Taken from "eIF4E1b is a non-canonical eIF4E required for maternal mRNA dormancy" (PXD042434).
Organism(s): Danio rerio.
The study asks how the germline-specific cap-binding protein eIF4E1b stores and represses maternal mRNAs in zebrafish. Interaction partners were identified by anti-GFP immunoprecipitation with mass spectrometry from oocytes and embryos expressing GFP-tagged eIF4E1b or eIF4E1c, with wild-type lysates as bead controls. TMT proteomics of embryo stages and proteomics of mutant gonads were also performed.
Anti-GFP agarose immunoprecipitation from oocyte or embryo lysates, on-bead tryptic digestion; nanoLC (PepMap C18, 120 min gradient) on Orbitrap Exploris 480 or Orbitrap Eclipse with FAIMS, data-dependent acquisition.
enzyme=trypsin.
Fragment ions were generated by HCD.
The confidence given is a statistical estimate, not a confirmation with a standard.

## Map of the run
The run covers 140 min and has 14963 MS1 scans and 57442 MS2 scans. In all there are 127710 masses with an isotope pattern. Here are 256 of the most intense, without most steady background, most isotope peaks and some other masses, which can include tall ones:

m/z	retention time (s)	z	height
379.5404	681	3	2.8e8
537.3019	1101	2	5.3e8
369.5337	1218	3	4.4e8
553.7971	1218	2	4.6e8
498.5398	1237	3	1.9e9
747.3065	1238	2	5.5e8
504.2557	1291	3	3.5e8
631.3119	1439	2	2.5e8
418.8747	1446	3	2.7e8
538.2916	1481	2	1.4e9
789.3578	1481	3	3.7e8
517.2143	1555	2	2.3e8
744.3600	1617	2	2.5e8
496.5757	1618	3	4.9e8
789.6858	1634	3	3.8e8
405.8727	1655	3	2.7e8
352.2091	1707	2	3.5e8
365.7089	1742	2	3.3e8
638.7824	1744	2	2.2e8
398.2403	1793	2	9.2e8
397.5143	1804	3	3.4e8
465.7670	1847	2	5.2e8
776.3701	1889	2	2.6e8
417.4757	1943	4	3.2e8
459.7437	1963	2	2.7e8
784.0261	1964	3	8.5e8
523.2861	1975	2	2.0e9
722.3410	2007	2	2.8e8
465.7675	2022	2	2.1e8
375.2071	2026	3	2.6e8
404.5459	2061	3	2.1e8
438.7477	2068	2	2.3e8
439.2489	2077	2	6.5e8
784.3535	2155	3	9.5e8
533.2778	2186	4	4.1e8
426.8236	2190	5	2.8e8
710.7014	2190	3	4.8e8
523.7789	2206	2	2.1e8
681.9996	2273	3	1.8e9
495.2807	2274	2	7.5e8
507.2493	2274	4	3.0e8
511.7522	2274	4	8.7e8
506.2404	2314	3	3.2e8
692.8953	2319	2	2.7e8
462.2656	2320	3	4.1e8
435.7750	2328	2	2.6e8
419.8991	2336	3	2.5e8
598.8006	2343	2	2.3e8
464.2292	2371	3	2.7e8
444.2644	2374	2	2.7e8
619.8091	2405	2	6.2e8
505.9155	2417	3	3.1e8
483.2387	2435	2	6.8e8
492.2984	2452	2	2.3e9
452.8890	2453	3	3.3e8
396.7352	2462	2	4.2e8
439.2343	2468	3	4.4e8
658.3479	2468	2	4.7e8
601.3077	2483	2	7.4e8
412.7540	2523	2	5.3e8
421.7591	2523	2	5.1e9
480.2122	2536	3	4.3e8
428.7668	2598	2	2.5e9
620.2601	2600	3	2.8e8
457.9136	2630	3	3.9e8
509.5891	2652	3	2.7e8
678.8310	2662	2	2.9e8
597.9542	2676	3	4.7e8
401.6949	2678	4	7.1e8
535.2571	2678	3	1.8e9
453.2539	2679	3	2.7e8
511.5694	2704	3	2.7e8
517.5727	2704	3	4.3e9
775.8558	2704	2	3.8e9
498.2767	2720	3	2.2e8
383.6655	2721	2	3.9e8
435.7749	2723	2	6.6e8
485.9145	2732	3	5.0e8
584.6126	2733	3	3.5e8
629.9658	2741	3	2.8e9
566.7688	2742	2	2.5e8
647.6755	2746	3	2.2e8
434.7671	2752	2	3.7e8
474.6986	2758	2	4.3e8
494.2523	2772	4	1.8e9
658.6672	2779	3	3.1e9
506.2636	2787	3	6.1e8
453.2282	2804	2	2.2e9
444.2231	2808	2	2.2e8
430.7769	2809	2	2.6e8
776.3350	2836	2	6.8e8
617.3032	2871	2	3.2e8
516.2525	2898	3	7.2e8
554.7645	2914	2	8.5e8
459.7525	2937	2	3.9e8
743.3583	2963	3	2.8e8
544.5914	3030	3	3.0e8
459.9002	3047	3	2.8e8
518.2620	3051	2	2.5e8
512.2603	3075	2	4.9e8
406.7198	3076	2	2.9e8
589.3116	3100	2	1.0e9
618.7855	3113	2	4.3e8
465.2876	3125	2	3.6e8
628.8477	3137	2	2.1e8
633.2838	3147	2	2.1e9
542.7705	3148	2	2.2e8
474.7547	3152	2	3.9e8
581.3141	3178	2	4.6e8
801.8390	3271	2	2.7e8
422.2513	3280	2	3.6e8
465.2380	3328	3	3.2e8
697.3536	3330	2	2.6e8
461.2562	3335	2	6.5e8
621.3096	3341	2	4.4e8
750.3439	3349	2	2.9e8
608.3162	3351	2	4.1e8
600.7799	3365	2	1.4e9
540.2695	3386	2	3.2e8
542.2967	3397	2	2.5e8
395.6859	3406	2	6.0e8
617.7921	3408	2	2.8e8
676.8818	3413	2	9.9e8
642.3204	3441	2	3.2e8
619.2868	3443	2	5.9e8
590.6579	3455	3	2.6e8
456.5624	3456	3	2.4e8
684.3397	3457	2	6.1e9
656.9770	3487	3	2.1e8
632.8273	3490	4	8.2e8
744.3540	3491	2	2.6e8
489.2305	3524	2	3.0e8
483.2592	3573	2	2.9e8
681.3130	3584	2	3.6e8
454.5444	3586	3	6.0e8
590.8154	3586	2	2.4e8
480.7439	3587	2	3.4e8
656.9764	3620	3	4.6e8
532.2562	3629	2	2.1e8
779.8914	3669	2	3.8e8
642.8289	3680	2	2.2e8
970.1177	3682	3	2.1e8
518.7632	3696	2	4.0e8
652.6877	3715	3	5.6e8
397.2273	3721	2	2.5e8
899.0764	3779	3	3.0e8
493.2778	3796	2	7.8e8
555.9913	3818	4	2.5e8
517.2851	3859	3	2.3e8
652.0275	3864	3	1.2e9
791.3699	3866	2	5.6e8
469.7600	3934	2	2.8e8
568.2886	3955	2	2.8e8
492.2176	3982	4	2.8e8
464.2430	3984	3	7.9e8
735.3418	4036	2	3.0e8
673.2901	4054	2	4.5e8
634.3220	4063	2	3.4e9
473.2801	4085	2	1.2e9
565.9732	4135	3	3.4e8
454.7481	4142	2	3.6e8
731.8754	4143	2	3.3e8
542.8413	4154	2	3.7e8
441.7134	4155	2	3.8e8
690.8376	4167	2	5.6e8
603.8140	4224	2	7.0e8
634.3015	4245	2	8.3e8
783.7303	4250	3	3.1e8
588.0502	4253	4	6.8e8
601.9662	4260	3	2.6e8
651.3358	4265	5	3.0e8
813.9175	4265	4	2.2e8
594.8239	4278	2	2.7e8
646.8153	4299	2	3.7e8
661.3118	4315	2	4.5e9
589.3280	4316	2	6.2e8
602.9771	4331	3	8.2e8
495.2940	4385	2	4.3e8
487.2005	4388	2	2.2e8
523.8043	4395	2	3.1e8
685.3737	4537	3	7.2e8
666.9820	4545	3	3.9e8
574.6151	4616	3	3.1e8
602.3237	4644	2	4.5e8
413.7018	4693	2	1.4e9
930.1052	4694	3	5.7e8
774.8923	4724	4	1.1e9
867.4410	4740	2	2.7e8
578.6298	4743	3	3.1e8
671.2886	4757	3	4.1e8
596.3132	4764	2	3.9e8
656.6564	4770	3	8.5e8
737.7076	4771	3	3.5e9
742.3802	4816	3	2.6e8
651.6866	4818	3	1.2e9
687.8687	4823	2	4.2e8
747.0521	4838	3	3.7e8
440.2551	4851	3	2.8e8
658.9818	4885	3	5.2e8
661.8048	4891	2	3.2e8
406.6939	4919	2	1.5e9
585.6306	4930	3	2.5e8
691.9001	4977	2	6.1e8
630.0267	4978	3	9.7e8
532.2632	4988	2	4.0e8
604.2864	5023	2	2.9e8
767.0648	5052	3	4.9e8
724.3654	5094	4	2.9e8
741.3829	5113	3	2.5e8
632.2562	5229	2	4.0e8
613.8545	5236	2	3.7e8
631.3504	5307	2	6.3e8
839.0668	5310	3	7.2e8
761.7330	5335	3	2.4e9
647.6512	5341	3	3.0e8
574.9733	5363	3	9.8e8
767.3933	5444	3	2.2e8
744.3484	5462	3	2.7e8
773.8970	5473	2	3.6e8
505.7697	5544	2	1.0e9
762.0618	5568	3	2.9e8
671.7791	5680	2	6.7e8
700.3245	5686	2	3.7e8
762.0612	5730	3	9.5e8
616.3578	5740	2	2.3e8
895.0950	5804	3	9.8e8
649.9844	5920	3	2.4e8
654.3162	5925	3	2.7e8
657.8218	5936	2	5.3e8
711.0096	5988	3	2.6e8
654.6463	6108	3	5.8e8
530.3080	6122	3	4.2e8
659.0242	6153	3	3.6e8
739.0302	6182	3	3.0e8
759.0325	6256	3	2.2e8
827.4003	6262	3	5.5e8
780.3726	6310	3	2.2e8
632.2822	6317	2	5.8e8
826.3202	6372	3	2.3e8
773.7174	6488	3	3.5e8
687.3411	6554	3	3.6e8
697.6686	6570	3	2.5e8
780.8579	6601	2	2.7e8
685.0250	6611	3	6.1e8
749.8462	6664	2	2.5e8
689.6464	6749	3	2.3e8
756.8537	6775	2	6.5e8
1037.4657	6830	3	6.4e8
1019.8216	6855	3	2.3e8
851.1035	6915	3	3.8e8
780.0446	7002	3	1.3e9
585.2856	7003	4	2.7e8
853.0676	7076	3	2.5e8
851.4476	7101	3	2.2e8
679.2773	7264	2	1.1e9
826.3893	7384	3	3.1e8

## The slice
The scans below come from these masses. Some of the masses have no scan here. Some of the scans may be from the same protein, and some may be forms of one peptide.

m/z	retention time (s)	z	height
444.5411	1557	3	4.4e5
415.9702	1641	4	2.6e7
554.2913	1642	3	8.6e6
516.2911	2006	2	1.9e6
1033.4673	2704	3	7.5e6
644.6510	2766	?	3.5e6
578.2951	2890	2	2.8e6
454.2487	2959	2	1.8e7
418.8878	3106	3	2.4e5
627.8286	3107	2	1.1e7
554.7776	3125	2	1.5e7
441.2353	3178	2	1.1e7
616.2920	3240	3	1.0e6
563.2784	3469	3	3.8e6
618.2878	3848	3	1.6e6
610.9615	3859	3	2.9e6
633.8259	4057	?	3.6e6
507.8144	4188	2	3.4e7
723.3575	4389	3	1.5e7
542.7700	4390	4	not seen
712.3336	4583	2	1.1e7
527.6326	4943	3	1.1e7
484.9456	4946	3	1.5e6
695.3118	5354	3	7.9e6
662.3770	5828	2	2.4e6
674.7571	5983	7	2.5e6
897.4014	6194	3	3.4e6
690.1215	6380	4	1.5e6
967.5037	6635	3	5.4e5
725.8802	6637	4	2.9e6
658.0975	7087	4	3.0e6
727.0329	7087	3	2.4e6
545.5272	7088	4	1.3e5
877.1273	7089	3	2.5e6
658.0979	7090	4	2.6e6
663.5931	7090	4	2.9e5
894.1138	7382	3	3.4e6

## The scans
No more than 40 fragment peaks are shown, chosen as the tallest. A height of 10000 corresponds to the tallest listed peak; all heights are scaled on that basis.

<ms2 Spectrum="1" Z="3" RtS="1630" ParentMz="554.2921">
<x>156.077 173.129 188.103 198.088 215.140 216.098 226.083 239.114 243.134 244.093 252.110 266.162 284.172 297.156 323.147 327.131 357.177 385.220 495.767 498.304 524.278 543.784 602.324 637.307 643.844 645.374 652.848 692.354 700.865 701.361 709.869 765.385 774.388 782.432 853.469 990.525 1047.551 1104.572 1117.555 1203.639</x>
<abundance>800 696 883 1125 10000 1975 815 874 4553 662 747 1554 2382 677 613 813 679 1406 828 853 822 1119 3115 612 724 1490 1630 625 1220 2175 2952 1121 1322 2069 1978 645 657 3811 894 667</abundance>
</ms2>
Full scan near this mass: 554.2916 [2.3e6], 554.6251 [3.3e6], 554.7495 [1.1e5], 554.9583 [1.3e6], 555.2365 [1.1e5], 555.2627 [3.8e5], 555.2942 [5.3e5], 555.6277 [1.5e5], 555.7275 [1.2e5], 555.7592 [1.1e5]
Sequences that fit:
1. LENTVGGHAHFLTHK: high, 99%
Ion assignments: y2 284.172, y3 385.220, y4 498.304, y5 645.374, y6 782.432, y7 853.469, y8 990.525, y8 2+ 495.767, y9 1047.551, y9 2+ 524.278, y10 1104.572, y11 1203.639, y11 2+ 602.324, y12 2+ 652.848, y13 2+ 709.869, y14 2+ 774.388, b2 243.134, b3 357.177, y2-H2O 266.162, y10-H2O 2+ 543.784, y12-H2O 2+ 643.844, y13-H2O 2+ 700.865, y13-NH3 2+ 701.361, y14-H2O 2+ 765.385, a2 215.140, int NT-CO 188.103, int NT-H2O 198.088, int NT 216.098, int EN-H2O 226.083, int TH 239.114, int EN 244.093, int GGH 252.110, int GGHA 323.147

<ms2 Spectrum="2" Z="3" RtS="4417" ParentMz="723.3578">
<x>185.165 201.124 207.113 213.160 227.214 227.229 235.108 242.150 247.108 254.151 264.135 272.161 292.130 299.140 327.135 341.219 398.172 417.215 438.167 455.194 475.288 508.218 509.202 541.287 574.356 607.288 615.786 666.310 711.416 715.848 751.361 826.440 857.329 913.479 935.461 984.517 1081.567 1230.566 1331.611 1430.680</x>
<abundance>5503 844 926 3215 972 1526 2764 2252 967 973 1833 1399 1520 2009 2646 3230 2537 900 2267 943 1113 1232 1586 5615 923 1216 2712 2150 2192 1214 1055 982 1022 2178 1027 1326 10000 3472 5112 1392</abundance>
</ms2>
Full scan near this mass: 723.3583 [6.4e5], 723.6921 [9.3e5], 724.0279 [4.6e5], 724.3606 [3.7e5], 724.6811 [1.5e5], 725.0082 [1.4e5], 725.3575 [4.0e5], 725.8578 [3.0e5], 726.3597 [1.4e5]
Sequences that fit:
1. VLQYYAVTC[+45.9877]PASDHVQTVK: fairly high, 90%
Ion assignments: y4 475.288, y5 574.356, y6 711.416, y7 826.440, y8 913.479, y9 984.517, y10 1081.567, y10 2+ 541.287, y11 1230.566, y11 2+ 615.786, y12 1331.611, y12 2+ 666.310, y13 1430.680, y13 2+ 715.848, y14 2+ 751.361, b2 213.160, b3 341.219, a2 185.165, int VT 201.124, int YA-CO 207.113, int YA 235.108, int LQ 242.150, int AVT-H2O 254.151, int QY-CO 264.135, int AVT 272.161, int QY 292.130, int YY-CO 299.140, int YY 327.135, int YYA 398.172, int QYY 455.194, int PASDH 508.218, int PASDHV 607.288

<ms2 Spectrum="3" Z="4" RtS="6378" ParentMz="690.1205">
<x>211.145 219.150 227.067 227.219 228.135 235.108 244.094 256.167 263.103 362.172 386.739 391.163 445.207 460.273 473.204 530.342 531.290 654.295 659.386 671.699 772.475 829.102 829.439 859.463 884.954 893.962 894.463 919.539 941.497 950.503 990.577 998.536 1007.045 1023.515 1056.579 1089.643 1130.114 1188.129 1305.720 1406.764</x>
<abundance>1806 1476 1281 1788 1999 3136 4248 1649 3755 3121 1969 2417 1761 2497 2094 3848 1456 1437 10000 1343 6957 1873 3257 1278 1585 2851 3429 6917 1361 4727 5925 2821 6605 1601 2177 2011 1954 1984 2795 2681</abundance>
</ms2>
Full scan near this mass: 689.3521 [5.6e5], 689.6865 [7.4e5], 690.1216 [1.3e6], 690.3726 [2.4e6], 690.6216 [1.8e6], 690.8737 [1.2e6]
Sequences that fit:
1. VGVQDFVLLENHTSEVAFIENLRK: high, 99%
Ion assignments: y4 530.342, y5 659.386, y6 772.475, y6 2+ 386.739, y7 919.539, y7 2+ 460.273, y8 990.577, y9 1089.643, y11 1305.720, y12 1406.764, y14 2+ 829.439, y15 2+ 893.962, y16 2+ 950.503, y17 2+ 1007.045, y17 3+ 671.699, y18 2+ 1056.579, y19 2+ 1130.114, b3 256.167, y15-H2O 2+ 884.954, y16-H2O 2+ 941.497, y17-NH3 2+ 998.536, int VQ 228.135, int DF-CO 235.108, int QD 244.094, int DF 263.103, int DFV 362.172, int QDF 391.163, y15 2+ iso1 894.463

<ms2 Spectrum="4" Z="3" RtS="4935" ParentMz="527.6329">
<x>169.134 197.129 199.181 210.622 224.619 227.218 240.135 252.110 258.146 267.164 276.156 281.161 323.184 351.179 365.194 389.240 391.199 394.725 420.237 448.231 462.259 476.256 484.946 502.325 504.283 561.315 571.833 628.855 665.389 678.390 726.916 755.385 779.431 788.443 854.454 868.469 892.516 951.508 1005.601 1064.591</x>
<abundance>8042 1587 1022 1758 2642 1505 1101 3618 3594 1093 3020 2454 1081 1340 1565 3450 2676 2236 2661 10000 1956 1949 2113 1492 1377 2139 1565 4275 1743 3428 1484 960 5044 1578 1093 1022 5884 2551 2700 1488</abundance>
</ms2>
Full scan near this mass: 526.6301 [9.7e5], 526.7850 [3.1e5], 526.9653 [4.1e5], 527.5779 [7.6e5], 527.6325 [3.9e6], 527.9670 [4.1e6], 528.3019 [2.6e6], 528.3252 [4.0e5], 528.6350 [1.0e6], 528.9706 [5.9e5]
Sequences that fit:
1. GAPVGGHILNYLLEK: high, 99%
Ion assignments: y2 276.156, y3 389.240, y4 502.325, y5 665.389, y6 779.431, y7 892.516, y8 1005.601, y9 2+ 571.833, y11 2+ 628.855, y12 2+ 678.390, y13 2+ 726.916, y13 3+ 484.946, y2-H2O 258.146, int GGH 252.110, int VGGH 351.179, int GGHI 365.194, int LNY 391.199, int PVGGH 448.231, int ILNY 504.283, int PVGGHI 561.315

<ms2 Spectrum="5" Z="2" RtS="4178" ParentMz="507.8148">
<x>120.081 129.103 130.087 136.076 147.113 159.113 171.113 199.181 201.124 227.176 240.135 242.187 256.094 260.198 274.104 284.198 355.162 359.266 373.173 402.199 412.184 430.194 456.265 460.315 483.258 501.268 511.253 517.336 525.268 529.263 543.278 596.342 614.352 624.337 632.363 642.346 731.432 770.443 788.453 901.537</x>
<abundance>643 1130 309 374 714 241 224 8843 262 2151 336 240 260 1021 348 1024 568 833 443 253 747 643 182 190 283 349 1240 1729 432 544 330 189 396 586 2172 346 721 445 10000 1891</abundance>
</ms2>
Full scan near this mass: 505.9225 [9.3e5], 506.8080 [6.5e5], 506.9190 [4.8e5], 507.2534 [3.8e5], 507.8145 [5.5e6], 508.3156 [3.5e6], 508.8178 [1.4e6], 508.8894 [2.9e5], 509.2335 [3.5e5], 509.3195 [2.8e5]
Sequences that fit:
1. LLGVDGTVLK: high, 99%
Ion assignments: y1 147.113, y2 260.198, y3 359.266, y4 460.315, y5 517.336, y6 632.363, y7 731.432, y8 788.453, y9 901.537, b2 227.176, b3 284.198, y1-H2O 129.103, y1-NH3 130.087, y2-H2O 242.187, y6-H2O 614.352, y8-H2O 770.443, a2 199.181, int LG 171.113, int TV 201.124, int DGT-H2O 256.094, int DGT 274.104, int VDGT 373.173

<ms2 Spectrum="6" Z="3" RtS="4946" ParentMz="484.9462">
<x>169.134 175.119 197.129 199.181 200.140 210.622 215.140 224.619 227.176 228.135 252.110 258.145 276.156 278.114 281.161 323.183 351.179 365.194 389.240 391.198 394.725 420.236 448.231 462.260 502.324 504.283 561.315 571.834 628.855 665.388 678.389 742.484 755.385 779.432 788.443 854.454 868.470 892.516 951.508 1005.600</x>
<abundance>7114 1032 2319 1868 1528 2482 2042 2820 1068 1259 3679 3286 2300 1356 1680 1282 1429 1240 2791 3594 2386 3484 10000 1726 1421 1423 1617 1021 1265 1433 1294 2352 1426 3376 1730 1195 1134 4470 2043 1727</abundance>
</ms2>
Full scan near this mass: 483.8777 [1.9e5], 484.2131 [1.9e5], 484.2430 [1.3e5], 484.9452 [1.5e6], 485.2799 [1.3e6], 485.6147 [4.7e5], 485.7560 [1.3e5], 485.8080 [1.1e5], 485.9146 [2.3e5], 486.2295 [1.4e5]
Relative to scan 4, the neutral mass is about 128.06 Da lighter. Shared peaks include scan 4's y4, y5, y6, y7, y8, y9 2+, y11 2+ and y12 2+.
Sequences that fit:
1. PVGGHILNYLLEK: high, 99%
Ion assignments: y2 276.156, y3 389.240, y4 502.324, y5 665.388, y6 779.432, y7 892.516, y8 1005.600, y9 2+ 571.834, y11 2+ 628.855, y12 2+ 678.389, b2 197.129, b5 448.231, b5 2+ 224.619, b6 561.315, b6 2+ 281.161, b8 788.443, b8 2+ 394.725, b9 951.508, y2-H2O 258.145, a2 169.134, a5 420.236, int IL-CO 199.181, int LN-CO 200.140, int IL 227.176, int LN 228.135, int GGH 252.110, int NY 278.114, int VGGH 351.179, int GGHI 365.194, int LNY 391.198, int ILNY 504.283

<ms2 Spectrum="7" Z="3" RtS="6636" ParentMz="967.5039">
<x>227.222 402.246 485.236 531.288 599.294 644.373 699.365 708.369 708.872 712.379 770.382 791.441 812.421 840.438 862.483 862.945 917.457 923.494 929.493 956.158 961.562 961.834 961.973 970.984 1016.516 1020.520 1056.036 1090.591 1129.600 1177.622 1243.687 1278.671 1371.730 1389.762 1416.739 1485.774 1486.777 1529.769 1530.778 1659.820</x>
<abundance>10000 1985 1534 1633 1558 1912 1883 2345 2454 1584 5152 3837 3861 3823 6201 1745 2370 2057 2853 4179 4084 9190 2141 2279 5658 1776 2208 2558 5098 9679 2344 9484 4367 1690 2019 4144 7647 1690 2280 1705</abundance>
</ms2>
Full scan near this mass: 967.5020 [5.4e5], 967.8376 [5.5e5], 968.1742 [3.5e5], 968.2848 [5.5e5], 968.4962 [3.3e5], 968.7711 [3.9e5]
Sequences that fit:
1. DRVGVQDFVLLENHTSEVAFIENLR: high, 99%
Ion assignments: y3 402.246, y4 531.288, y5 644.373, y6 791.441, y7 862.483, y9 1090.591, y10 1177.622, y11 1278.671, y12 2+ 708.369, y13 1529.769, b7 770.382, b8 917.457, b9 1016.516, b10 1129.600, b12 1371.730, b13 1485.774, y12-H2O 2+ 699.365, b17-NH3 2+ 961.973, p-NH3 3+ 961.834, y12 2+ iso1 708.872, y13 iso1 1530.778

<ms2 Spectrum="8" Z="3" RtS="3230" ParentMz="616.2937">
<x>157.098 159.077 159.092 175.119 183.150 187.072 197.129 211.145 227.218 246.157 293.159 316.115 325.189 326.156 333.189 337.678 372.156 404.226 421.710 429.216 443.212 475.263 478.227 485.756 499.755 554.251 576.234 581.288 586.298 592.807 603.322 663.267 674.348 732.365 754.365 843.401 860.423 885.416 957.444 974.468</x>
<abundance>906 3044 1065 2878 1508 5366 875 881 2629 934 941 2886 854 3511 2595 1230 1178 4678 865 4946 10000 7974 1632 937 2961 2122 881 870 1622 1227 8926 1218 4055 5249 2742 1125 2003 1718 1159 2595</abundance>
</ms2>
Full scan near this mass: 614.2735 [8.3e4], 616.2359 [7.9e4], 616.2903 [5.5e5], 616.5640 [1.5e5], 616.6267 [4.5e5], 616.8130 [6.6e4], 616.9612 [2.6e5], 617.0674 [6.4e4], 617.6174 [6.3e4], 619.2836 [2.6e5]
Sequences that fit:
1. GEELM[+15.9949]SPLNQEQAASAR: high, 99%
Ion assignments: y1 175.119, y2 246.157, y3 333.189, y4 404.226, y5 475.263, y6 603.322, y7 732.365, y8 860.423, y9 974.468, y11 2+ 592.807, b2 187.072, b3 316.115, b5 576.234, b6 663.267, y6-NH3 586.298, y6-H2O 2+ 293.159, y8-NH3 843.401, y8-H2O 2+ 421.710, y9-NH3 957.444, a2 159.077, int PL-CO 183.150, int PL 211.145, int PLN 325.189

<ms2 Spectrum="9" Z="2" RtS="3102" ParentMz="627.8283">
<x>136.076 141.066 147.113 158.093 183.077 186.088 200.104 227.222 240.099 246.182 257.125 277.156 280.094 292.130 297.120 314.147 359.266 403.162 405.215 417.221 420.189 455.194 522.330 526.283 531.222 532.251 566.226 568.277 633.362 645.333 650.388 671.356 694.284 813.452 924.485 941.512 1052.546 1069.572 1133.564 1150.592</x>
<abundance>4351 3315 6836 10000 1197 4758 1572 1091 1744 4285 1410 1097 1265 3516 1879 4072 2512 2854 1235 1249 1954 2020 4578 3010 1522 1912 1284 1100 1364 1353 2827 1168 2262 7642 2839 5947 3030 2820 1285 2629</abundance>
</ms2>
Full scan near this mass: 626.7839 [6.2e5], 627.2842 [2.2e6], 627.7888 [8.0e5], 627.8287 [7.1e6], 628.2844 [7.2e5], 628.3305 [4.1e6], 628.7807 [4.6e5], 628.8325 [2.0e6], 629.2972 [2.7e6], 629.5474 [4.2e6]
Sequences that fit:
1. NAQQYQYLVK: high, 99%
Ion assignments: y1 147.113, y2 246.182, y3 359.266, y4 522.330, y5 650.388, y6 813.452, y7 941.512, y8 1069.572, b2 186.088, b3 314.147, y5-NH3 633.362, y7-NH3 924.485, y8-NH3 1052.546, b3-NH3 297.120, a2 158.093, int AQ 200.104, int QQ 257.125, int YL 277.156, int QY 292.130, int QYL 405.215, int QQY 420.189, int YQY 455.194, int YQYL 568.277, imm(Y) 136.076

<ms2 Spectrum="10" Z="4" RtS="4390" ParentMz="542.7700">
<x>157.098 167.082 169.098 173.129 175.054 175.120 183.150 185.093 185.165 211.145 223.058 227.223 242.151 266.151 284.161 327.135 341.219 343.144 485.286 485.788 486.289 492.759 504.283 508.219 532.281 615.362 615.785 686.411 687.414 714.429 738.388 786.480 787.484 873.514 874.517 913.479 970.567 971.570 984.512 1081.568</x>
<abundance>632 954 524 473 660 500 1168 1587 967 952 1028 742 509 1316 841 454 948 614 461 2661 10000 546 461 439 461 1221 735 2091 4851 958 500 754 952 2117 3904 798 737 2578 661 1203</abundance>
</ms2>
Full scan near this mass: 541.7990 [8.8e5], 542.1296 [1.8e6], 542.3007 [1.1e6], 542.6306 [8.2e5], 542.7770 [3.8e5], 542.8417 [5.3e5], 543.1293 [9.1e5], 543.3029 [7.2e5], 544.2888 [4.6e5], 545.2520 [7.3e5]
The same neutral mass as scan 2, at another charge and at about the same time. Shared peaks include scan 2's b3, y8, y9, y10 and y11 2+.
Sequences that fit:
1. VLQYYAVTC[+45.9877]PASDHVQTVK: fairly high, 90%
Ion assignments: y8 913.479, y9 984.512, y9 2+ 492.759, y10 1081.568, y11 2+ 615.785, b3 341.219, b4 504.283, b6 738.388, y10-H2O 2+ 532.281, a2 185.165

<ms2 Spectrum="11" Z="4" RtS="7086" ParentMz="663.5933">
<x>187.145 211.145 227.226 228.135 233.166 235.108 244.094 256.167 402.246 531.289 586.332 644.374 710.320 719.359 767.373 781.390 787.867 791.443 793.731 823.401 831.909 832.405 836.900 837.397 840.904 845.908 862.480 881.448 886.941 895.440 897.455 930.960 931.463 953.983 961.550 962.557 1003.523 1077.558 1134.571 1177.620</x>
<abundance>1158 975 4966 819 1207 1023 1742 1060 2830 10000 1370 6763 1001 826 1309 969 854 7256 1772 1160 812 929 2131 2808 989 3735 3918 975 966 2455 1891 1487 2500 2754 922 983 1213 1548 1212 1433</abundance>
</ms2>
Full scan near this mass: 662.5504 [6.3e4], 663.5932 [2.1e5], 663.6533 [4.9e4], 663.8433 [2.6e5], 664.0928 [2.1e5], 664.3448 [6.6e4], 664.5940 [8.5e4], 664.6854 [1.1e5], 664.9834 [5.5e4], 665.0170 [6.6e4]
Compared with scan 3, this peptide measures about 106.11 Da lighter. The peaks in common include that scan's b3. Shifted by that mass, divided by the ion's charge: scan 3's y15 2+ to 840.904 (y14 2+ here), y17 2+ to 953.983 (y16 2+ here), y18 2+ to 1003.523 (y17 2+ here).
Sequences that fit:
1. VGVQDFVLLENHTSEVAFIENLR plus a sodium ion in place of a proton (+21.982 Da), site not determined: fairly high, 90%
Ion assignments: y3 402.246, y4 531.289, y5 644.374, y6 791.443, y7 862.480, y8 961.550, y10 1177.620, y14 2+ 840.904, y16 2+ 953.983, y17 2+ 1003.523, y19 2+ 1134.571, b3 256.167, b14 2+ 781.390, b15 2+ 845.908, b16 2+ 895.440, b17 2+ 930.960, b15-H2O 2+ 836.900, b15-NH3 2+ 837.397, int VQ 228.135, int QD 244.094, b17 2+ iso1 931.463, y8 iso1 962.557

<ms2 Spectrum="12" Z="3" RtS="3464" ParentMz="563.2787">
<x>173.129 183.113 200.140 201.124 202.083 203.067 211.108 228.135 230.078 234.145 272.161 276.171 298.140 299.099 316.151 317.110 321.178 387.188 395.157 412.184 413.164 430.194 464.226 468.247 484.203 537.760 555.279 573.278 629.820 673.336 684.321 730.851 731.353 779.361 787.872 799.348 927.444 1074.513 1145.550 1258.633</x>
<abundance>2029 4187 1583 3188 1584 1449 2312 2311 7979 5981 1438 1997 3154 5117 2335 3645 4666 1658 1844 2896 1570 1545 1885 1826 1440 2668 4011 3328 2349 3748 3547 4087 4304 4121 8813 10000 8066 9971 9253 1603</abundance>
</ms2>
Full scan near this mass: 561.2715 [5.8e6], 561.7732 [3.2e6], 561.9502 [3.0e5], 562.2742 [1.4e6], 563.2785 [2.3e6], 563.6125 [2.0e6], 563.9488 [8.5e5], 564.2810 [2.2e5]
Sequences that fit:
1. INDSLAFKDESFSSK: high, 99%
Ion assignments: y2 234.145, y3 321.178, y4 468.247, y5 555.279, y6 684.321, y7 799.348, y8 927.444, y8 2+ 464.226, y9 1074.513, y9 2+ 537.760, y10 1145.550, y10 2+ 573.278, y11 1258.633, y11 2+ 629.820, y12 2+ 673.336, y13 2+ 730.851, y14 2+ 787.872, b2 228.135, b4 430.194, y14-NH3 2+ 779.361, b2-NH3 211.108, b4-H2O 412.184, b4-NH3 413.164, a2 200.140, int SL-CO 173.129, int SL-H2O 183.113, int SL 201.124, int ND-CO 202.083, int DS 203.067, int ND 230.078, int SLA 272.161, int FK 276.171, int DSL-H2O 298.140, int NDS-H2O 299.099, int DSL 316.151, int NDS 317.110, int DSLA 387.188, y13 2+ iso1 731.353

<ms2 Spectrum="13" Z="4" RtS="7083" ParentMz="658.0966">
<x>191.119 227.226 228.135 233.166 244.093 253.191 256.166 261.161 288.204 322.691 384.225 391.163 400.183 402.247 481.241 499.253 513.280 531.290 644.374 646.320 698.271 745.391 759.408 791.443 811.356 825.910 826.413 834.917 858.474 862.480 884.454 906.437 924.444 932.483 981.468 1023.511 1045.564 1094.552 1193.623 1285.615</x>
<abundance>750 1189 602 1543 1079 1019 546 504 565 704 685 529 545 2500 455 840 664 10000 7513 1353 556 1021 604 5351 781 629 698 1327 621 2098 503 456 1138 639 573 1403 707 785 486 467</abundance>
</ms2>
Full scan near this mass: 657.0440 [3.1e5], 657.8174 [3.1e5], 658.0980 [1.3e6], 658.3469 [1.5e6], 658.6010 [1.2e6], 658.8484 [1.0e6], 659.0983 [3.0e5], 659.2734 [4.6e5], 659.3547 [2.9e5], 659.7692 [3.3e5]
Compared with scan 11, this peptide measures about 21.99 Da lighter. Recurring here: that scan's b3, y3, y4, y5, y6 and y7. Shifted by that mass, divided by the ion's charge: that scan's b15 2+ to 834.917, b16 2+ to 884.454.
Sequences that fit:
1. VGVQDFVLLENHTSEVAFIENLR: high, 99%
Ion assignments: y2 288.204, y3 402.247, y4 531.290, y5 644.374, y5 2+ 322.691, y6 791.443, y7 862.480, b3 256.166, b4 384.225, b5 499.253, b6 646.320, b7 745.391, b8 858.474, b15 2+ 834.917, b16 2+ 884.454, y4-H2O 513.280, b5-H2O 481.241, b15-H2O 2+ 825.910, int VQ 228.135, int FI-CO 233.166, int QD 244.093, int FI 261.161, int QDF 391.163, int GVQD 400.183, b15-H2O 2+ iso1 826.413

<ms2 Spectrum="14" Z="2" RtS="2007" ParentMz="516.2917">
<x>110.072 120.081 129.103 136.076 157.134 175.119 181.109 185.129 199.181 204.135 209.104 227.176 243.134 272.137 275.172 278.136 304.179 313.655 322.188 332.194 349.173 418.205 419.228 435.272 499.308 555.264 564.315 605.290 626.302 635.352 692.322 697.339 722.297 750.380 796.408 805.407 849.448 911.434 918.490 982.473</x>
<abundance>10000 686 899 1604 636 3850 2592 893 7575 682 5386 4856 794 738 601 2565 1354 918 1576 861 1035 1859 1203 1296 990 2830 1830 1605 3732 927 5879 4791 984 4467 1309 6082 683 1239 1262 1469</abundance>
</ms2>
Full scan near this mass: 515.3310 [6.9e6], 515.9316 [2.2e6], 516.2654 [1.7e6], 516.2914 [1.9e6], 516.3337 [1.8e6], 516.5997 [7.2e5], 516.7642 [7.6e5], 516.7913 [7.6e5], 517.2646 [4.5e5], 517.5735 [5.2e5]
Sequences that fit:
1. ILISGESGAGK: high, 99%
Ion assignments: y2 204.135, y3 275.172, y4 332.194, y5 419.228, y7 605.290, y8 692.322, y9 805.407, y10 918.490, b2 227.176, y1-H2O 129.103, a2 199.181

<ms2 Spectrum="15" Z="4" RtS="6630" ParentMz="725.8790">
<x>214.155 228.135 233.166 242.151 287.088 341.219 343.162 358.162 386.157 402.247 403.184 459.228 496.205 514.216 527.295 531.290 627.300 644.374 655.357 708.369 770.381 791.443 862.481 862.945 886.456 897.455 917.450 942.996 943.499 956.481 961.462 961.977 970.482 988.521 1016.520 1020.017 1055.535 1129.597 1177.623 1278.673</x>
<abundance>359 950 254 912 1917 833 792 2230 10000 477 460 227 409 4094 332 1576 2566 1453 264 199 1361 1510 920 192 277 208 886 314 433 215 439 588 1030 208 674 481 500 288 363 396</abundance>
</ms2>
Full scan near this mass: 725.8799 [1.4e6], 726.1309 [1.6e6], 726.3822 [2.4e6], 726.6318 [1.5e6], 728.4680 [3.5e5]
Same neutral mass as scan 7, at another charge and at about the same time. Recurring here: scan 7's y3, y4, y5, y6, y7, y10, y11 and y12 2+.
Sequences that fit:
1. DRVGVQDFVLLENHTSEVAFIENLR: high, 99%
Ion assignments: y3 402.247, y4 531.290, y5 644.374, y6 791.443, y7 862.481, y10 1177.623, y11 1278.673, y12 2+ 708.369, y15 2+ 886.456, y16 2+ 942.996, b5 527.295, b6 655.357, b7 770.381, b8 917.450, b8 2+ 459.228, b9 1016.520, b10 1129.597, b17 2+ 970.482, b18 2+ 1020.017, b19 2+ 1055.535, b16-NH3 2+ 897.455, b17-NH3 2+ 961.977, a9 988.521, int VQD 343.162, y16 2+ iso1 943.499

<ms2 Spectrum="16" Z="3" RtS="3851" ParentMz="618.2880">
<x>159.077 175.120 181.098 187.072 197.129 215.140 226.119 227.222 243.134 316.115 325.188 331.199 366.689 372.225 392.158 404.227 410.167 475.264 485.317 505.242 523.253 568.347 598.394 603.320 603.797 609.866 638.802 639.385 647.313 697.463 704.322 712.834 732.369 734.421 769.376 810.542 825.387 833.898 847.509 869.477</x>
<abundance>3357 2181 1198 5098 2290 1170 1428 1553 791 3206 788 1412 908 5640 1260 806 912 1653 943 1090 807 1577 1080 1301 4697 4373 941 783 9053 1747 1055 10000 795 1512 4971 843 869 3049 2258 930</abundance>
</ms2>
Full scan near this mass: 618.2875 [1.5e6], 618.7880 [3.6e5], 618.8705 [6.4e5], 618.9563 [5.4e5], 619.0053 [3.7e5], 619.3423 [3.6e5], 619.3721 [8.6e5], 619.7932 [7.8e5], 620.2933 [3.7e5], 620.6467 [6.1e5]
Sequences that fit: none found

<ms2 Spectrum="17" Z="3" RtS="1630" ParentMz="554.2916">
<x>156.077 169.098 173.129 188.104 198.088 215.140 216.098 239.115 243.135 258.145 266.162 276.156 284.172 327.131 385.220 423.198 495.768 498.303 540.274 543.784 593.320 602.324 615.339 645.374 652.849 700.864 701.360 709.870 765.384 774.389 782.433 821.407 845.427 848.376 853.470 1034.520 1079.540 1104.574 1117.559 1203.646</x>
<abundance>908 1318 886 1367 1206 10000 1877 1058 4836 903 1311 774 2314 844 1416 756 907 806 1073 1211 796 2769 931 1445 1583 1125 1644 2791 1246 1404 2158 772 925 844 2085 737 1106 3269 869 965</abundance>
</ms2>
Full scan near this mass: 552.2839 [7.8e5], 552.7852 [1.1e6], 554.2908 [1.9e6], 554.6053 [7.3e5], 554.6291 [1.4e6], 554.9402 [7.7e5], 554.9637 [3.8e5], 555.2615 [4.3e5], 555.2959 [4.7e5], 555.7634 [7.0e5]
Same precursor as scan 1 and at about the same time. The peaks in common include scan 1's y7, y8 2+, y10, y11, y11 2+, y12 2+, y13 2+ and y14 2+.
Sequences that fit:
1. LENTVGGHAHFLTHK: high, 99%
Ion assignments: y2 284.172, y3 385.220, y4 498.303, y5 645.374, y6 782.433, y7 853.470, y8 2+ 495.768, y10 1104.574, y11 1203.646, y11 2+ 602.324, y12 2+ 652.849, y13 2+ 709.870, y14 2+ 774.389, b2 243.135, y2-H2O 266.162, y10-H2O 2+ 543.784, y11-H2O 2+ 593.320, y13-H2O 2+ 700.864, y13-NH3 2+ 701.360, y14-H2O 2+ 765.384, a2 215.140, int NT-CO 188.104, int NT-H2O 198.088, int NT 216.098, int TH 239.115, int TVG 258.145

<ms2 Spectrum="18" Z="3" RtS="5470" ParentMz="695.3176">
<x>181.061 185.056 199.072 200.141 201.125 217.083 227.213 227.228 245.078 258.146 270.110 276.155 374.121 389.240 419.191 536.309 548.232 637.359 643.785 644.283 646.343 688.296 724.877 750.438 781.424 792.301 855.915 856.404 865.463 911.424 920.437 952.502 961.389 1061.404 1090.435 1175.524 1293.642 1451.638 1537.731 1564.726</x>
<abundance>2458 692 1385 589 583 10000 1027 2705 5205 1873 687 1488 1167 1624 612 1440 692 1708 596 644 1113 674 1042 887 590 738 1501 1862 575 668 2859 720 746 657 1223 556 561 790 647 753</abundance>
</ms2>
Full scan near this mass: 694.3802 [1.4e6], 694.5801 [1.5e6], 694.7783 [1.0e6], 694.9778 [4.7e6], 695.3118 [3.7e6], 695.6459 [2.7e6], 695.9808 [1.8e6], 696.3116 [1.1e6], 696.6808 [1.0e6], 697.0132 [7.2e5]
Sequences that fit:
1. DEEC[+45.9877]LRPGDASDITFLEK: fairly high, 90%
Ion assignments: y2 276.155, y3 389.240, y4 536.309, y5 637.359, y6 750.438, y7 865.463, y8 952.502, y13 2+ 724.877, y14 2+ 781.424, y15 2+ 855.915, y16 2+ 920.437, b2 245.078, b3 374.121, b6 792.301, b9 1061.404, y2-H2O 258.146, y16-H2O 2+ 911.424, a2 217.083, int PGD 270.110, int C[+45.9877]LR 419.191, int EC[+45.9877]LR 548.232

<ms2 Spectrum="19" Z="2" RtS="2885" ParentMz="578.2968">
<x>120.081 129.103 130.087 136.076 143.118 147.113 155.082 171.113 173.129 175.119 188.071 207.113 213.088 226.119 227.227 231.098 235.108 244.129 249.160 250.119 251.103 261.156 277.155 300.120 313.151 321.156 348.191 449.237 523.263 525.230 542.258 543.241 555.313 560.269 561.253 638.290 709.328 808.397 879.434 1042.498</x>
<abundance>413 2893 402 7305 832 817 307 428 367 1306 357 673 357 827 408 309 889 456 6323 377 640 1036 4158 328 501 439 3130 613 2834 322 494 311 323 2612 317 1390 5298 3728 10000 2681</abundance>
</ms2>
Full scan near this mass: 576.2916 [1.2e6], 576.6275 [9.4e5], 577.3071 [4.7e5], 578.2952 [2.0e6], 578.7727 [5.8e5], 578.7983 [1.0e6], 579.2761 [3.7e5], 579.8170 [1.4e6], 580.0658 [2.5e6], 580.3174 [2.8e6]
Sequences that fit:
1. IYAVADNAYR: high, 99%
Ion assignments: y1 175.119, y4 523.263, y5 638.290, y6 709.328, y7 808.397, y8 879.434, y9 1042.498, b2 277.155, b3 348.191, y2-NH3 321.156, a2 249.160, int AV-CO 143.118, int AV 171.113, int YA-CO 207.113, int YA 235.108, imm(Y) 136.076

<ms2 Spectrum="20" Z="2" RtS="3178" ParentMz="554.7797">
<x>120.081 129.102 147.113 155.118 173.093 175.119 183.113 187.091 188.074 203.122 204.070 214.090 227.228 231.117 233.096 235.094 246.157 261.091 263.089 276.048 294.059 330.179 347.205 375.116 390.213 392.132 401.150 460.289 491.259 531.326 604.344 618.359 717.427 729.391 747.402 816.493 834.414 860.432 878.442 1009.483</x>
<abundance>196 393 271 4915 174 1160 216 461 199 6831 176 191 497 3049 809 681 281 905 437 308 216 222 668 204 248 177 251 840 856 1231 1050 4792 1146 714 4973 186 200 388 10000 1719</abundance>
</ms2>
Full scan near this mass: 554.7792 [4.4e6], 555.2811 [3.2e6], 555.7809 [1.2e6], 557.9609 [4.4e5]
Sequences that fit:
1. VMMESALTAR: high, 99%
Ion assignments: y1 175.119, y2 246.157, y3 347.205, y4 460.289, y5 531.326, y6 618.359, y7 747.402, y8 878.442, y9 1009.483, b2 231.117, y3-NH3 330.179, y7-H2O 729.391, y8-H2O 860.432, a2 203.122, int TA 173.093, int ME-CO 233.096, int MM-CO 235.094, int ME 261.091, int MM 263.089, int MME 392.132

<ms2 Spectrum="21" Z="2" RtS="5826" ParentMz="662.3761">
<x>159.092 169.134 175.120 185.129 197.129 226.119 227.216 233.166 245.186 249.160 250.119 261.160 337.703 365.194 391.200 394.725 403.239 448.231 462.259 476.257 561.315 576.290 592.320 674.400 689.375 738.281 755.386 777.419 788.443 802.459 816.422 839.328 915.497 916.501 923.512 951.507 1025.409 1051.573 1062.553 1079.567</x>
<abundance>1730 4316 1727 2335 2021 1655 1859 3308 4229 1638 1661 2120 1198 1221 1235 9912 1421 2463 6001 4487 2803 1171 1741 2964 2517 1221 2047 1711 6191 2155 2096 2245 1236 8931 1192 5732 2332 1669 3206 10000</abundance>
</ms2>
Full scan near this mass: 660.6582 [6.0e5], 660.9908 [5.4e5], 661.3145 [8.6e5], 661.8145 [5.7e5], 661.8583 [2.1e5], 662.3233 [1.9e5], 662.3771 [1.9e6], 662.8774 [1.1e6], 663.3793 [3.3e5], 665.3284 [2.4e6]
Sequences that fit:
1. GAPVGGHILNYLL: high, 99%
Ion assignments: y2 245.186, b3 226.119, b7 576.290, b8 689.375, b9 802.459, b10 916.501, b11 1079.567, a11 1051.573, int GGHI 365.194, int LNY 391.200, int PVGGH 448.231, int PVGGHI 561.315

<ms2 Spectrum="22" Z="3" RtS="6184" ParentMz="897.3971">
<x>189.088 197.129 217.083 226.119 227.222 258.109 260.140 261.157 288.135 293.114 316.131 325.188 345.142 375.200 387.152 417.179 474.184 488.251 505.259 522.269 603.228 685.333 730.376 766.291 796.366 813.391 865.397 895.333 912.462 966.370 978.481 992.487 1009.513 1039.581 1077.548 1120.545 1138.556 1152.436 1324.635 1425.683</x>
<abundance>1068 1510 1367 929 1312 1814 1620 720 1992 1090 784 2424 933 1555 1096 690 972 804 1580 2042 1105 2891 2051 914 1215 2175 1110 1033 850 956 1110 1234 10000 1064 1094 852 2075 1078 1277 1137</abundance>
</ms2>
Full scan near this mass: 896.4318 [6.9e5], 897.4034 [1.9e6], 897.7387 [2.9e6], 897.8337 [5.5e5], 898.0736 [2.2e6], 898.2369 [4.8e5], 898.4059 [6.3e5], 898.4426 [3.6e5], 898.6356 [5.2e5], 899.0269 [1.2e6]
Sequences that fit:
1. SEQEEYEAEGITWEPVQYFNNK: fairly high, 90%
Ion assignments: y2 261.157, y3 375.200, y4 522.269, y5 685.333, y6 813.391, y7 912.462, y8 1009.513, y8 2+ 505.259, y9 1138.556, y10 1324.635, y11 1425.683, b2 217.083, b3 345.142, b4 474.184, b5 603.228, b6 766.291, b7 895.333, b8 966.370, b10 1152.436, y6-NH3 796.366, y8-NH3 992.487, y9-H2O 1120.545, a2 189.088, int PV 197.129, int EQ 258.109, int TW-CO 260.140, int TW 288.135, int EY 293.114, int WE 316.131, int PVQ 325.188, int EQE 387.152, int TWE 417.179, int PVQY 488.251

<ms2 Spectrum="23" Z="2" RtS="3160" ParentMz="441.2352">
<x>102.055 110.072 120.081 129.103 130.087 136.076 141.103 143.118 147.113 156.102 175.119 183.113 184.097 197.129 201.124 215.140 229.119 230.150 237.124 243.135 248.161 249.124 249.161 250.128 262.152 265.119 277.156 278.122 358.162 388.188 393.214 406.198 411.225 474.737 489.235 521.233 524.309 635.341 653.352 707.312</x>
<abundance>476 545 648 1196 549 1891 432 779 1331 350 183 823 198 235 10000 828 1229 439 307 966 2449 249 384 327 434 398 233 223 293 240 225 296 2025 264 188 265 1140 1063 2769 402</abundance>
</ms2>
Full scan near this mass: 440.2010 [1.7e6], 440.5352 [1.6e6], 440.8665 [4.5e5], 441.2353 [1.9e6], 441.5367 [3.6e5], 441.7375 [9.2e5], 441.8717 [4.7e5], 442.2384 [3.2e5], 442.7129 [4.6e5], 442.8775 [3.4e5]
Sequences that fit:
1. DLEIYTK: high, 98%
Ion assignments: y1 147.113, y2 248.161, y3 411.225, y4 524.309, y5 653.352, b2 229.119, b3 358.162, y1-H2O 129.103, y1-NH3 130.087, y2-H2O 230.150, y3-H2O 393.214, y5-H2O 635.341, a2 201.124, int LE-CO 215.140, int YT-CO 237.124, int LE 243.135, int IY-CO 249.161, int YT 265.119, int IY 277.156, int EIY-H2O 388.188, int EIY 406.198, imm(E) 102.055, imm(Y) 136.076

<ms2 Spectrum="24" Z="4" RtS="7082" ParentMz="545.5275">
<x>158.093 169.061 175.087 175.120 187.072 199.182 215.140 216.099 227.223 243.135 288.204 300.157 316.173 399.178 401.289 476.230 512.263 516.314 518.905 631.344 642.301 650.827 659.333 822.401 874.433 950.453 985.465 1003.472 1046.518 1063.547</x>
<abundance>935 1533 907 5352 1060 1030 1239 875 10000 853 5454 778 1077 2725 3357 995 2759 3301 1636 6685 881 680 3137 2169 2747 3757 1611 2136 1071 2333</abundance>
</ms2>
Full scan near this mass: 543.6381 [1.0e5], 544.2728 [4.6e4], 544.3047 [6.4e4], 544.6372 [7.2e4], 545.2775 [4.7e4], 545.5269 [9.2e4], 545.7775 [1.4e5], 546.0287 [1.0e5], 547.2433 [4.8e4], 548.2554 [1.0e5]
Sequences that fit:
1. NFHIFYQLIEGGEDDLLR: high, 99%
Ion assignments: y1 175.120, y2 288.204, y3 401.289, y4 516.314, y5 631.344, y5 2+ 316.173, y8 874.433, y9 1003.472, b3 399.178, b4 512.263, b5 659.333, b6 822.401, b7 950.453, b8 1063.547, y1-NH3 158.093, y9-H2O 985.465, b5-NH3 642.301, b8-NH3 1046.518, int EG-H2O 169.061, int EG 187.072, int IE-CO 215.140, int IE 243.135, int IEG 300.157

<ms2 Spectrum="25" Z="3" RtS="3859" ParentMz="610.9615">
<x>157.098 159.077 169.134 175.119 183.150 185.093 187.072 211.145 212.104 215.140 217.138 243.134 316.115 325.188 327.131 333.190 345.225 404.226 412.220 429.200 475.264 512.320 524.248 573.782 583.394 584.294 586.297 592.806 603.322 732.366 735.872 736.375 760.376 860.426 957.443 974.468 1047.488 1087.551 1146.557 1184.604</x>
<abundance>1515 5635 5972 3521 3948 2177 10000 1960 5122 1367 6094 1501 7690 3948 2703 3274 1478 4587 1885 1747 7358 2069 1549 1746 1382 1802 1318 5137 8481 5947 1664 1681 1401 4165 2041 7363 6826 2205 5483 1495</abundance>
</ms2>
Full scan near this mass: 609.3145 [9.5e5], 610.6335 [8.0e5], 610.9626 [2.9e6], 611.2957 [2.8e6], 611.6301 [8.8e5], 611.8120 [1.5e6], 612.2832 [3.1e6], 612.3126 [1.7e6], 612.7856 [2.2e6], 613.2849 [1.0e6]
Relative to scan 8, the neutral mass is about 16.00 Da lighter. The peaks in common include scan 8's y3, y4, y5, y6, y7, y8, y9 and y11 2+.
Sequences that fit:
1. GEELMSPLNQEQAASAR: high, 99%
Ion assignments: y1 175.119, y3 333.190, y4 404.226, y5 475.264, y6 603.322, y7 732.366, y8 860.426, y9 974.468, y10 1087.551, y11 1184.604, y11 2+ 592.806, b2 187.072, b3 316.115, b4 429.200, y6-NH3 586.297, y9-NH3 957.443, y11-NH3 2+ 584.294, a2 159.077, int SP-CO 157.098, int PL-CO 183.150, int SP 185.093, int PL 211.145, int EL-CO 215.140, int EL 243.134, int PLN 325.188, int SPLN 412.220

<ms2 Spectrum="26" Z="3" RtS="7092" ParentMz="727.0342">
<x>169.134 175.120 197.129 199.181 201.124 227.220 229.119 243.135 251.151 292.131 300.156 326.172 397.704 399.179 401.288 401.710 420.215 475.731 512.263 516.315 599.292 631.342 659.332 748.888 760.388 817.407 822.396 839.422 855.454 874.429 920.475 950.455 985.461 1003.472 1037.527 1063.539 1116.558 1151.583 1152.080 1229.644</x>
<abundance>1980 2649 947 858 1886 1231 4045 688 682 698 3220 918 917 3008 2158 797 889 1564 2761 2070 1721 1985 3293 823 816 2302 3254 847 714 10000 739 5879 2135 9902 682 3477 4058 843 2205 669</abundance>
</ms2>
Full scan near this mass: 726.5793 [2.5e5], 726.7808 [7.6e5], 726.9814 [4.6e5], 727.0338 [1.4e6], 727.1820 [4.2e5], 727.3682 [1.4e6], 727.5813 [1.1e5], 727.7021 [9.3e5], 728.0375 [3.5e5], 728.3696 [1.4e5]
Same neutral mass as scan 24, at another charge and at about the same time. Recurring here: that scan's b7, b8, y1, y3, y4, y5, y8 and y9.
Sequences that fit:
1. NFHIFYQLIEGGEDDLLR: high, 99%
Ion assignments: y1 175.120, y3 401.288, y4 516.315, y5 631.342, y6 760.388, y7 817.407, y8 874.429, y9 1003.472, y10 1116.558, y11 1229.644, b3 399.179, b4 512.263, b5 659.332, b6 822.396, b7 950.455, b7 2+ 475.731, b8 1063.539, y9-H2O 985.461, int DL-CO 201.124, int DL 229.119, int IE 243.135, int HI 251.151, int YQ 292.131, int IEG 300.156

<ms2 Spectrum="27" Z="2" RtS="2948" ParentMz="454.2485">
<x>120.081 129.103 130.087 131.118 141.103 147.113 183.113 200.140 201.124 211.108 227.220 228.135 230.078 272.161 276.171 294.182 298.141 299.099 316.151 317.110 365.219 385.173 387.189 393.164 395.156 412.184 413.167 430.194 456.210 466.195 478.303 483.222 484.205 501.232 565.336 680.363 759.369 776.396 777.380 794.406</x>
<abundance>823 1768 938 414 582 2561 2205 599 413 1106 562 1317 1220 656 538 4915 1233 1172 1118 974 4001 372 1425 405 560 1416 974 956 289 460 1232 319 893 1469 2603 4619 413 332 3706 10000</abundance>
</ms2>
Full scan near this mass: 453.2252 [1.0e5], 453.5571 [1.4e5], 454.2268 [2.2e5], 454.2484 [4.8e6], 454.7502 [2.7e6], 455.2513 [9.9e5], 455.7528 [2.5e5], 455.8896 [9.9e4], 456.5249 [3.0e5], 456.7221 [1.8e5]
Compared with scan 12, the neutral mass is about 780.33 Da lighter. The peaks in common include scan 12's b2 and b4. Moved by the same mass: that scan's y8 to 147.113 (y1 here), y9 to 294.182 (y2 here), y10 to 365.219 (y3 here), y11 to 478.303 (y4 here).
Sequences that fit:
1. INDSLAFK: high, 99%
Ion assignments: y1 147.113, y2 294.182, y3 365.219, y4 478.303, y5 565.336, y6 680.363, y7 794.406, b2 228.135, b4 430.194, y1-H2O 129.103, y1-NH3 130.087, y2-H2O 276.171, y7-H2O 776.396, y7-NH3 777.380, b2-NH3 211.108, b4-H2O 412.184, b4-NH3 413.167, a2 200.140, int SL-H2O 183.113, int SL 201.124, int ND 230.078, int SLA 272.161, int DSL-H2O 298.141, int NDS-H2O 299.099, int DSL 316.151, int NDS 317.110, int DSLA 387.189, imm(F) 120.081

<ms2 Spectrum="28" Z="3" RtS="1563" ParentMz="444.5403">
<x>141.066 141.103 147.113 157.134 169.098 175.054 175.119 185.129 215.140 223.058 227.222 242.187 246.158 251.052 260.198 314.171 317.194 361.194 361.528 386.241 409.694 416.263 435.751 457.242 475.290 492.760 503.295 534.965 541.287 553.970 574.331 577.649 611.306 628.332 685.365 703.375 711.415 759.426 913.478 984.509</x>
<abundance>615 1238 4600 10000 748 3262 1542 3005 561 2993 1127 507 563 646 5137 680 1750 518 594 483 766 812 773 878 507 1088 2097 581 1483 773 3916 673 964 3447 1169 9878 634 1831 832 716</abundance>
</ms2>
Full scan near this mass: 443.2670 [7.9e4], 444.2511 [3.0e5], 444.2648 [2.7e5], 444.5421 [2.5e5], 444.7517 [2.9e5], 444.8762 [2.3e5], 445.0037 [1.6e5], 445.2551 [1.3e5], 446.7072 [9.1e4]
Relative to scan 10, this peptide measures about 836.45 Da lighter. Recurring here: scan 10's y8, y9 and y9 2+.
Sequences that fit:
1. TC[+45.9877]PASDHVQTVK: medium, 75%
2. none of these: very low, 25%
Ion assignments: y1 147.113, y4 475.290, y6 711.415, y8 913.478, y8 2+ 457.242, y9 984.509, y9 2+ 492.760, y10 2+ 541.287, y10 3+ 361.194, b2 251.052, a2 223.058, y10 3+ iso1 361.528

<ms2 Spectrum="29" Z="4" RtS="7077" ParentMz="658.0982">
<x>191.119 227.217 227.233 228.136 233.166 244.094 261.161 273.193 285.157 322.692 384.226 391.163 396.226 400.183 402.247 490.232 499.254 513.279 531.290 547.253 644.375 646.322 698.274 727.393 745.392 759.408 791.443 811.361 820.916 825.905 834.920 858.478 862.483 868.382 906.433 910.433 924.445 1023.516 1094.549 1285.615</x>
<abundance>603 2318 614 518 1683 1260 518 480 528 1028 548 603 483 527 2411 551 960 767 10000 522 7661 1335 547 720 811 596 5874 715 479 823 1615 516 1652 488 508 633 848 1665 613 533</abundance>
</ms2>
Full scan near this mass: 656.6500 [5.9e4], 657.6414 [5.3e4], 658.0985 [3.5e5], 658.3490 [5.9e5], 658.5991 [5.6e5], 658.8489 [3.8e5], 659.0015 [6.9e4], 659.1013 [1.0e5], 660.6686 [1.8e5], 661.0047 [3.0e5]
The same precursor as scan 13 and at about the same time. The peaks in common include that scan's b8, b15 2+, y3, y4, y5, y5 2+, y6 and y7.
Sequences that fit:
1. VGVQDFVLLENHTSEVAFIENLR: high, 99%
Ion assignments: y3 402.247, y4 531.290, y5 644.375, y5 2+ 322.692, y6 791.443, y6 2+ 396.226, y7 862.483, b4 384.226, b5 499.254, b6 646.322, b7 745.392, b8 858.478, b15 2+ 834.920, y4-H2O 513.279, y14-H2O 2+ 820.916, int VQ 228.136, int FI-CO 233.166, int QD 244.094, int FI 261.161, int GVQ 285.157, int QDF 391.163, int GVQD 400.183, int VQDF 490.232

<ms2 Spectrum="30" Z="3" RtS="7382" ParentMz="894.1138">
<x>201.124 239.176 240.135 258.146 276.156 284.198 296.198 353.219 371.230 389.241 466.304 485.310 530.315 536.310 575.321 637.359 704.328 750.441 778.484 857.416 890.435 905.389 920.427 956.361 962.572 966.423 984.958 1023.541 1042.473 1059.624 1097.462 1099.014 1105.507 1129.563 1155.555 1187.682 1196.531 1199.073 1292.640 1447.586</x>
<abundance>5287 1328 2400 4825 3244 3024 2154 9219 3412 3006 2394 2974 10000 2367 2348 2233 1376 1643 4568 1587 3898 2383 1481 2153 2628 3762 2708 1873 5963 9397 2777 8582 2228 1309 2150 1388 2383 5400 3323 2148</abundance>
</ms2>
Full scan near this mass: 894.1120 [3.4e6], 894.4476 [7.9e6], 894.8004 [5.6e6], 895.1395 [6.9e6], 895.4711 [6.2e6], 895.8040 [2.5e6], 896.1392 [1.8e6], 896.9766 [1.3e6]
Relative to scan 18, this peptide measures about 596.39 Da heavier. The peaks in common include that scan's y2, y3, y4, y5 and y6.
Sequences that fit:
1. GIISILDEEC[+45.9877]LRPGDASDITFLEK: fairly high, 90%
Ion assignments: y2 276.156, y3 389.241, y4 536.310, y5 637.359, y6 750.441, y9 1023.541, y12 1292.640, y17 2+ 984.958, y18 2+ 1042.473, y19 2+ 1099.014, y20 2+ 1155.555, y21 2+ 1199.073, b3 284.198, b4 371.230, y2-H2O 258.146, b4-H2O 353.219, b5-H2O 466.304, int IS 201.124

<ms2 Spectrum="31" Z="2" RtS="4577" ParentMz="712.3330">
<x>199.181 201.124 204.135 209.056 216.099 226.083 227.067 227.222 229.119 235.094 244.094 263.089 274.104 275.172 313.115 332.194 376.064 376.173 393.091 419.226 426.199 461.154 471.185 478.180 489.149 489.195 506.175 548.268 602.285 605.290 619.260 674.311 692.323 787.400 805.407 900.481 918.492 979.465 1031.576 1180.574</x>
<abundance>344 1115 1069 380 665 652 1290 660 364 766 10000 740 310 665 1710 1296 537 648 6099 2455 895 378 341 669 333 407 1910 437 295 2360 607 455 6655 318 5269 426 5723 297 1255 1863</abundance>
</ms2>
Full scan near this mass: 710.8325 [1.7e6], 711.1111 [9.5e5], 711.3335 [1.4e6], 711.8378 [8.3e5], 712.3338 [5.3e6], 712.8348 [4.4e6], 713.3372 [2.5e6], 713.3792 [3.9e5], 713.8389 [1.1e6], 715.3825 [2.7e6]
Compared with scan 14, the neutral mass is about 392.08 Da heavier. Shared peaks include scan 14's y2, y3, y4, y5, y7, y8, y9 and y10. Shifted by that mass: scan 14's b2 to 619.260 (b5 here).
Sequences that fit:
1. DQC[+45.9877]ILISGESGAGK: fairly high, 90%
Ion assignments: y2 204.135, y3 275.172, y4 332.194, y5 419.226, y6 548.268, y7 605.290, y8 692.323, y9 805.407, y10 918.492, y11 1031.576, y12 1180.574, b2 244.094, b3 393.091, b4 506.175, b5 619.260, y8-H2O 674.311, y9-H2O 787.400, y10-H2O 900.481, b2-H2O 226.083, b2-NH3 227.067, b3-NH3 376.064, b4-NH3 489.149, a2 216.099, a4 478.180, int IS 201.124, int C[+45.9877]I-CO 235.094, int C[+45.9877]I 263.089, int SGE 274.104, int C[+45.9877]IL 376.173

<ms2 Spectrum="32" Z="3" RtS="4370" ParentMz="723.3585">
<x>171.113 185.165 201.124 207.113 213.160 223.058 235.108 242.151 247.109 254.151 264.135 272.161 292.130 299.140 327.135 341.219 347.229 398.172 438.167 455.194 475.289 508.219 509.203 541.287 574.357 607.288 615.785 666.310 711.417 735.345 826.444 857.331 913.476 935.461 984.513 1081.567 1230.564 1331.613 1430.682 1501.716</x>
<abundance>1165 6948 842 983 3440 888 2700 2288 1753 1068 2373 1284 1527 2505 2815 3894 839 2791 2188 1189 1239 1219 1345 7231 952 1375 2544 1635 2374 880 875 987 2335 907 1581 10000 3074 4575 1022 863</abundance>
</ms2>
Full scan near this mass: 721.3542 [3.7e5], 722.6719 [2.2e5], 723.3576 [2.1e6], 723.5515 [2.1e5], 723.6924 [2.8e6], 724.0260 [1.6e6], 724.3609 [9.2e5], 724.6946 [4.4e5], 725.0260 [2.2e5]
Same precursor as scan 2. Recurring here: that scan's y9, y10, y10 2+, y11, y11 2+, y12, y12 2+ and y13.
Sequences that fit:
1. VLQYYAVTC[+45.9877]PASDHVQTVK: fairly high, 90%
Ion assignments: y3 347.229, y4 475.289, y5 574.357, y6 711.417, y7 826.444, y8 913.476, y9 984.513, y10 1081.567, y10 2+ 541.287, y11 1230.564, y11 2+ 615.785, y12 1331.613, y12 2+ 666.310, y13 1430.682, y14 1501.716, b2 213.160, b3 341.219, a2 185.165, int AV 171.113, int VT 201.124, int YA-CO 207.113, int YA 235.108, int LQ 242.151, int AVT-H2O 254.151, int QY-CO 264.135, int AVT 272.161, int QY 292.130, int YY-CO 299.140, int YY 327.135, int YYA 398.172, int QYY 455.194, int PASDH 508.219, int PASDHV 607.288

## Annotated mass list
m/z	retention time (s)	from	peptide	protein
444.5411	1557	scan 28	TC[+45.9877]PASDHVQTVK (uncertain)	myo1cb, if the peptide is right
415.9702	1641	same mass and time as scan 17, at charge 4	LENTVGGHAHFLTHK	myo1cb
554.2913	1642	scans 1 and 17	LENTVGGHAHFLTHK	myo1cb
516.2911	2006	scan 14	ILISGESGAGK	myo1cb
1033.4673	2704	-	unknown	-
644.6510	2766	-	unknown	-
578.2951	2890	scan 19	IYAVADNAYR	myo1cb
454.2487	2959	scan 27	INDSLAFK	myo1cb
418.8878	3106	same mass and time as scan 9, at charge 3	NAQQYQYLVK	myo1cb
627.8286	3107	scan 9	NAQQYQYLVK	myo1cb
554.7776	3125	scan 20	VMMESALTAR	myo1cb
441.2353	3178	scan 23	DLEIYTK	myo1cb
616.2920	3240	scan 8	GEELM[+15.9949]SPLNQEQAASAR	myo1cb
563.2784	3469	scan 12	INDSLAFKDESFSSK	myo1cb
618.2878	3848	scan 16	unknown	-
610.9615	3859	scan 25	GEELMSPLNQEQAASAR	myo1cb
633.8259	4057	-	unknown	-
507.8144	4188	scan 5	LLGVDGTVLK	myo1cb
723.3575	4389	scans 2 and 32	VLQYYAVTC[+45.9877]PASDHVQTVK	myo1cb
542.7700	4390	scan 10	VLQYYAVTC[+45.9877]PASDHVQTVK	myo1cb
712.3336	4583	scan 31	DQC[+45.9877]ILISGESGAGK	myo1cb
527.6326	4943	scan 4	GAPVGGHILNYLLEK	myo1cb
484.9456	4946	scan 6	PVGGHILNYLLEK	myo1cb
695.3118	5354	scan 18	DEEC[+45.9877]LRPGDASDITFLEK	myo1cb
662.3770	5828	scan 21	GAPVGGHILNYLL	myo1cb
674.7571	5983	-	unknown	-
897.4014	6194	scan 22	SEQEEYEAEGITWEPVQYFNNK	myo1cb
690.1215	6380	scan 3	VGVQDFVLLENHTSEVAFIENLRK	myo1cb
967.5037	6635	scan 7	DRVGVQDFVLLENHTSEVAFIENLR	myo1cb
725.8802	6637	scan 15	DRVGVQDFVLLENHTSEVAFIENLR	myo1cb
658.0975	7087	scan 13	VGVQDFVLLENHTSEVAFIENLR	myo1cb
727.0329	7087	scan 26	NFHIFYQLIEGGEDDLLR	myo1cb
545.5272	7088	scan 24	NFHIFYQLIEGGEDDLLR	myo1cb
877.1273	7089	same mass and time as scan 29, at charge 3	VGVQDFVLLENHTSEVAFIENLR	myo1cb
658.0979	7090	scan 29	VGVQDFVLLENHTSEVAFIENLR	myo1cb
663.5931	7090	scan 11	VGVQDFVLLENHTSEVAFIENLR and a sodium ion in place of a proton (+21.982 Da), position not fixed by the fragments	myo1cb
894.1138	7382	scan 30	GIISILDEEC[+45.9877]LRPGDASDITFLEK	myo1cb

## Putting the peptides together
- Scans 1, 2, 3, 4, 5, 6, 7, 8, 9, 10, 11, 12, 13, 14, 15, 17, 18, 19, 20, 21, 22, 23, 24, 25, 26, 27, 29, 30, 31 and 32: 22 peptides of Unconventional myosin-Ic (myo1cb, A0A286Y9H2). These scans cover residues 41-76, 99-105, 123-132, 140-153, 160-178, 217-231, 243-260, 267-276, 348-357, 369-385, 404-418, 462-483 and 495-533 of its 1069 residues. Scan 28 may belong here too.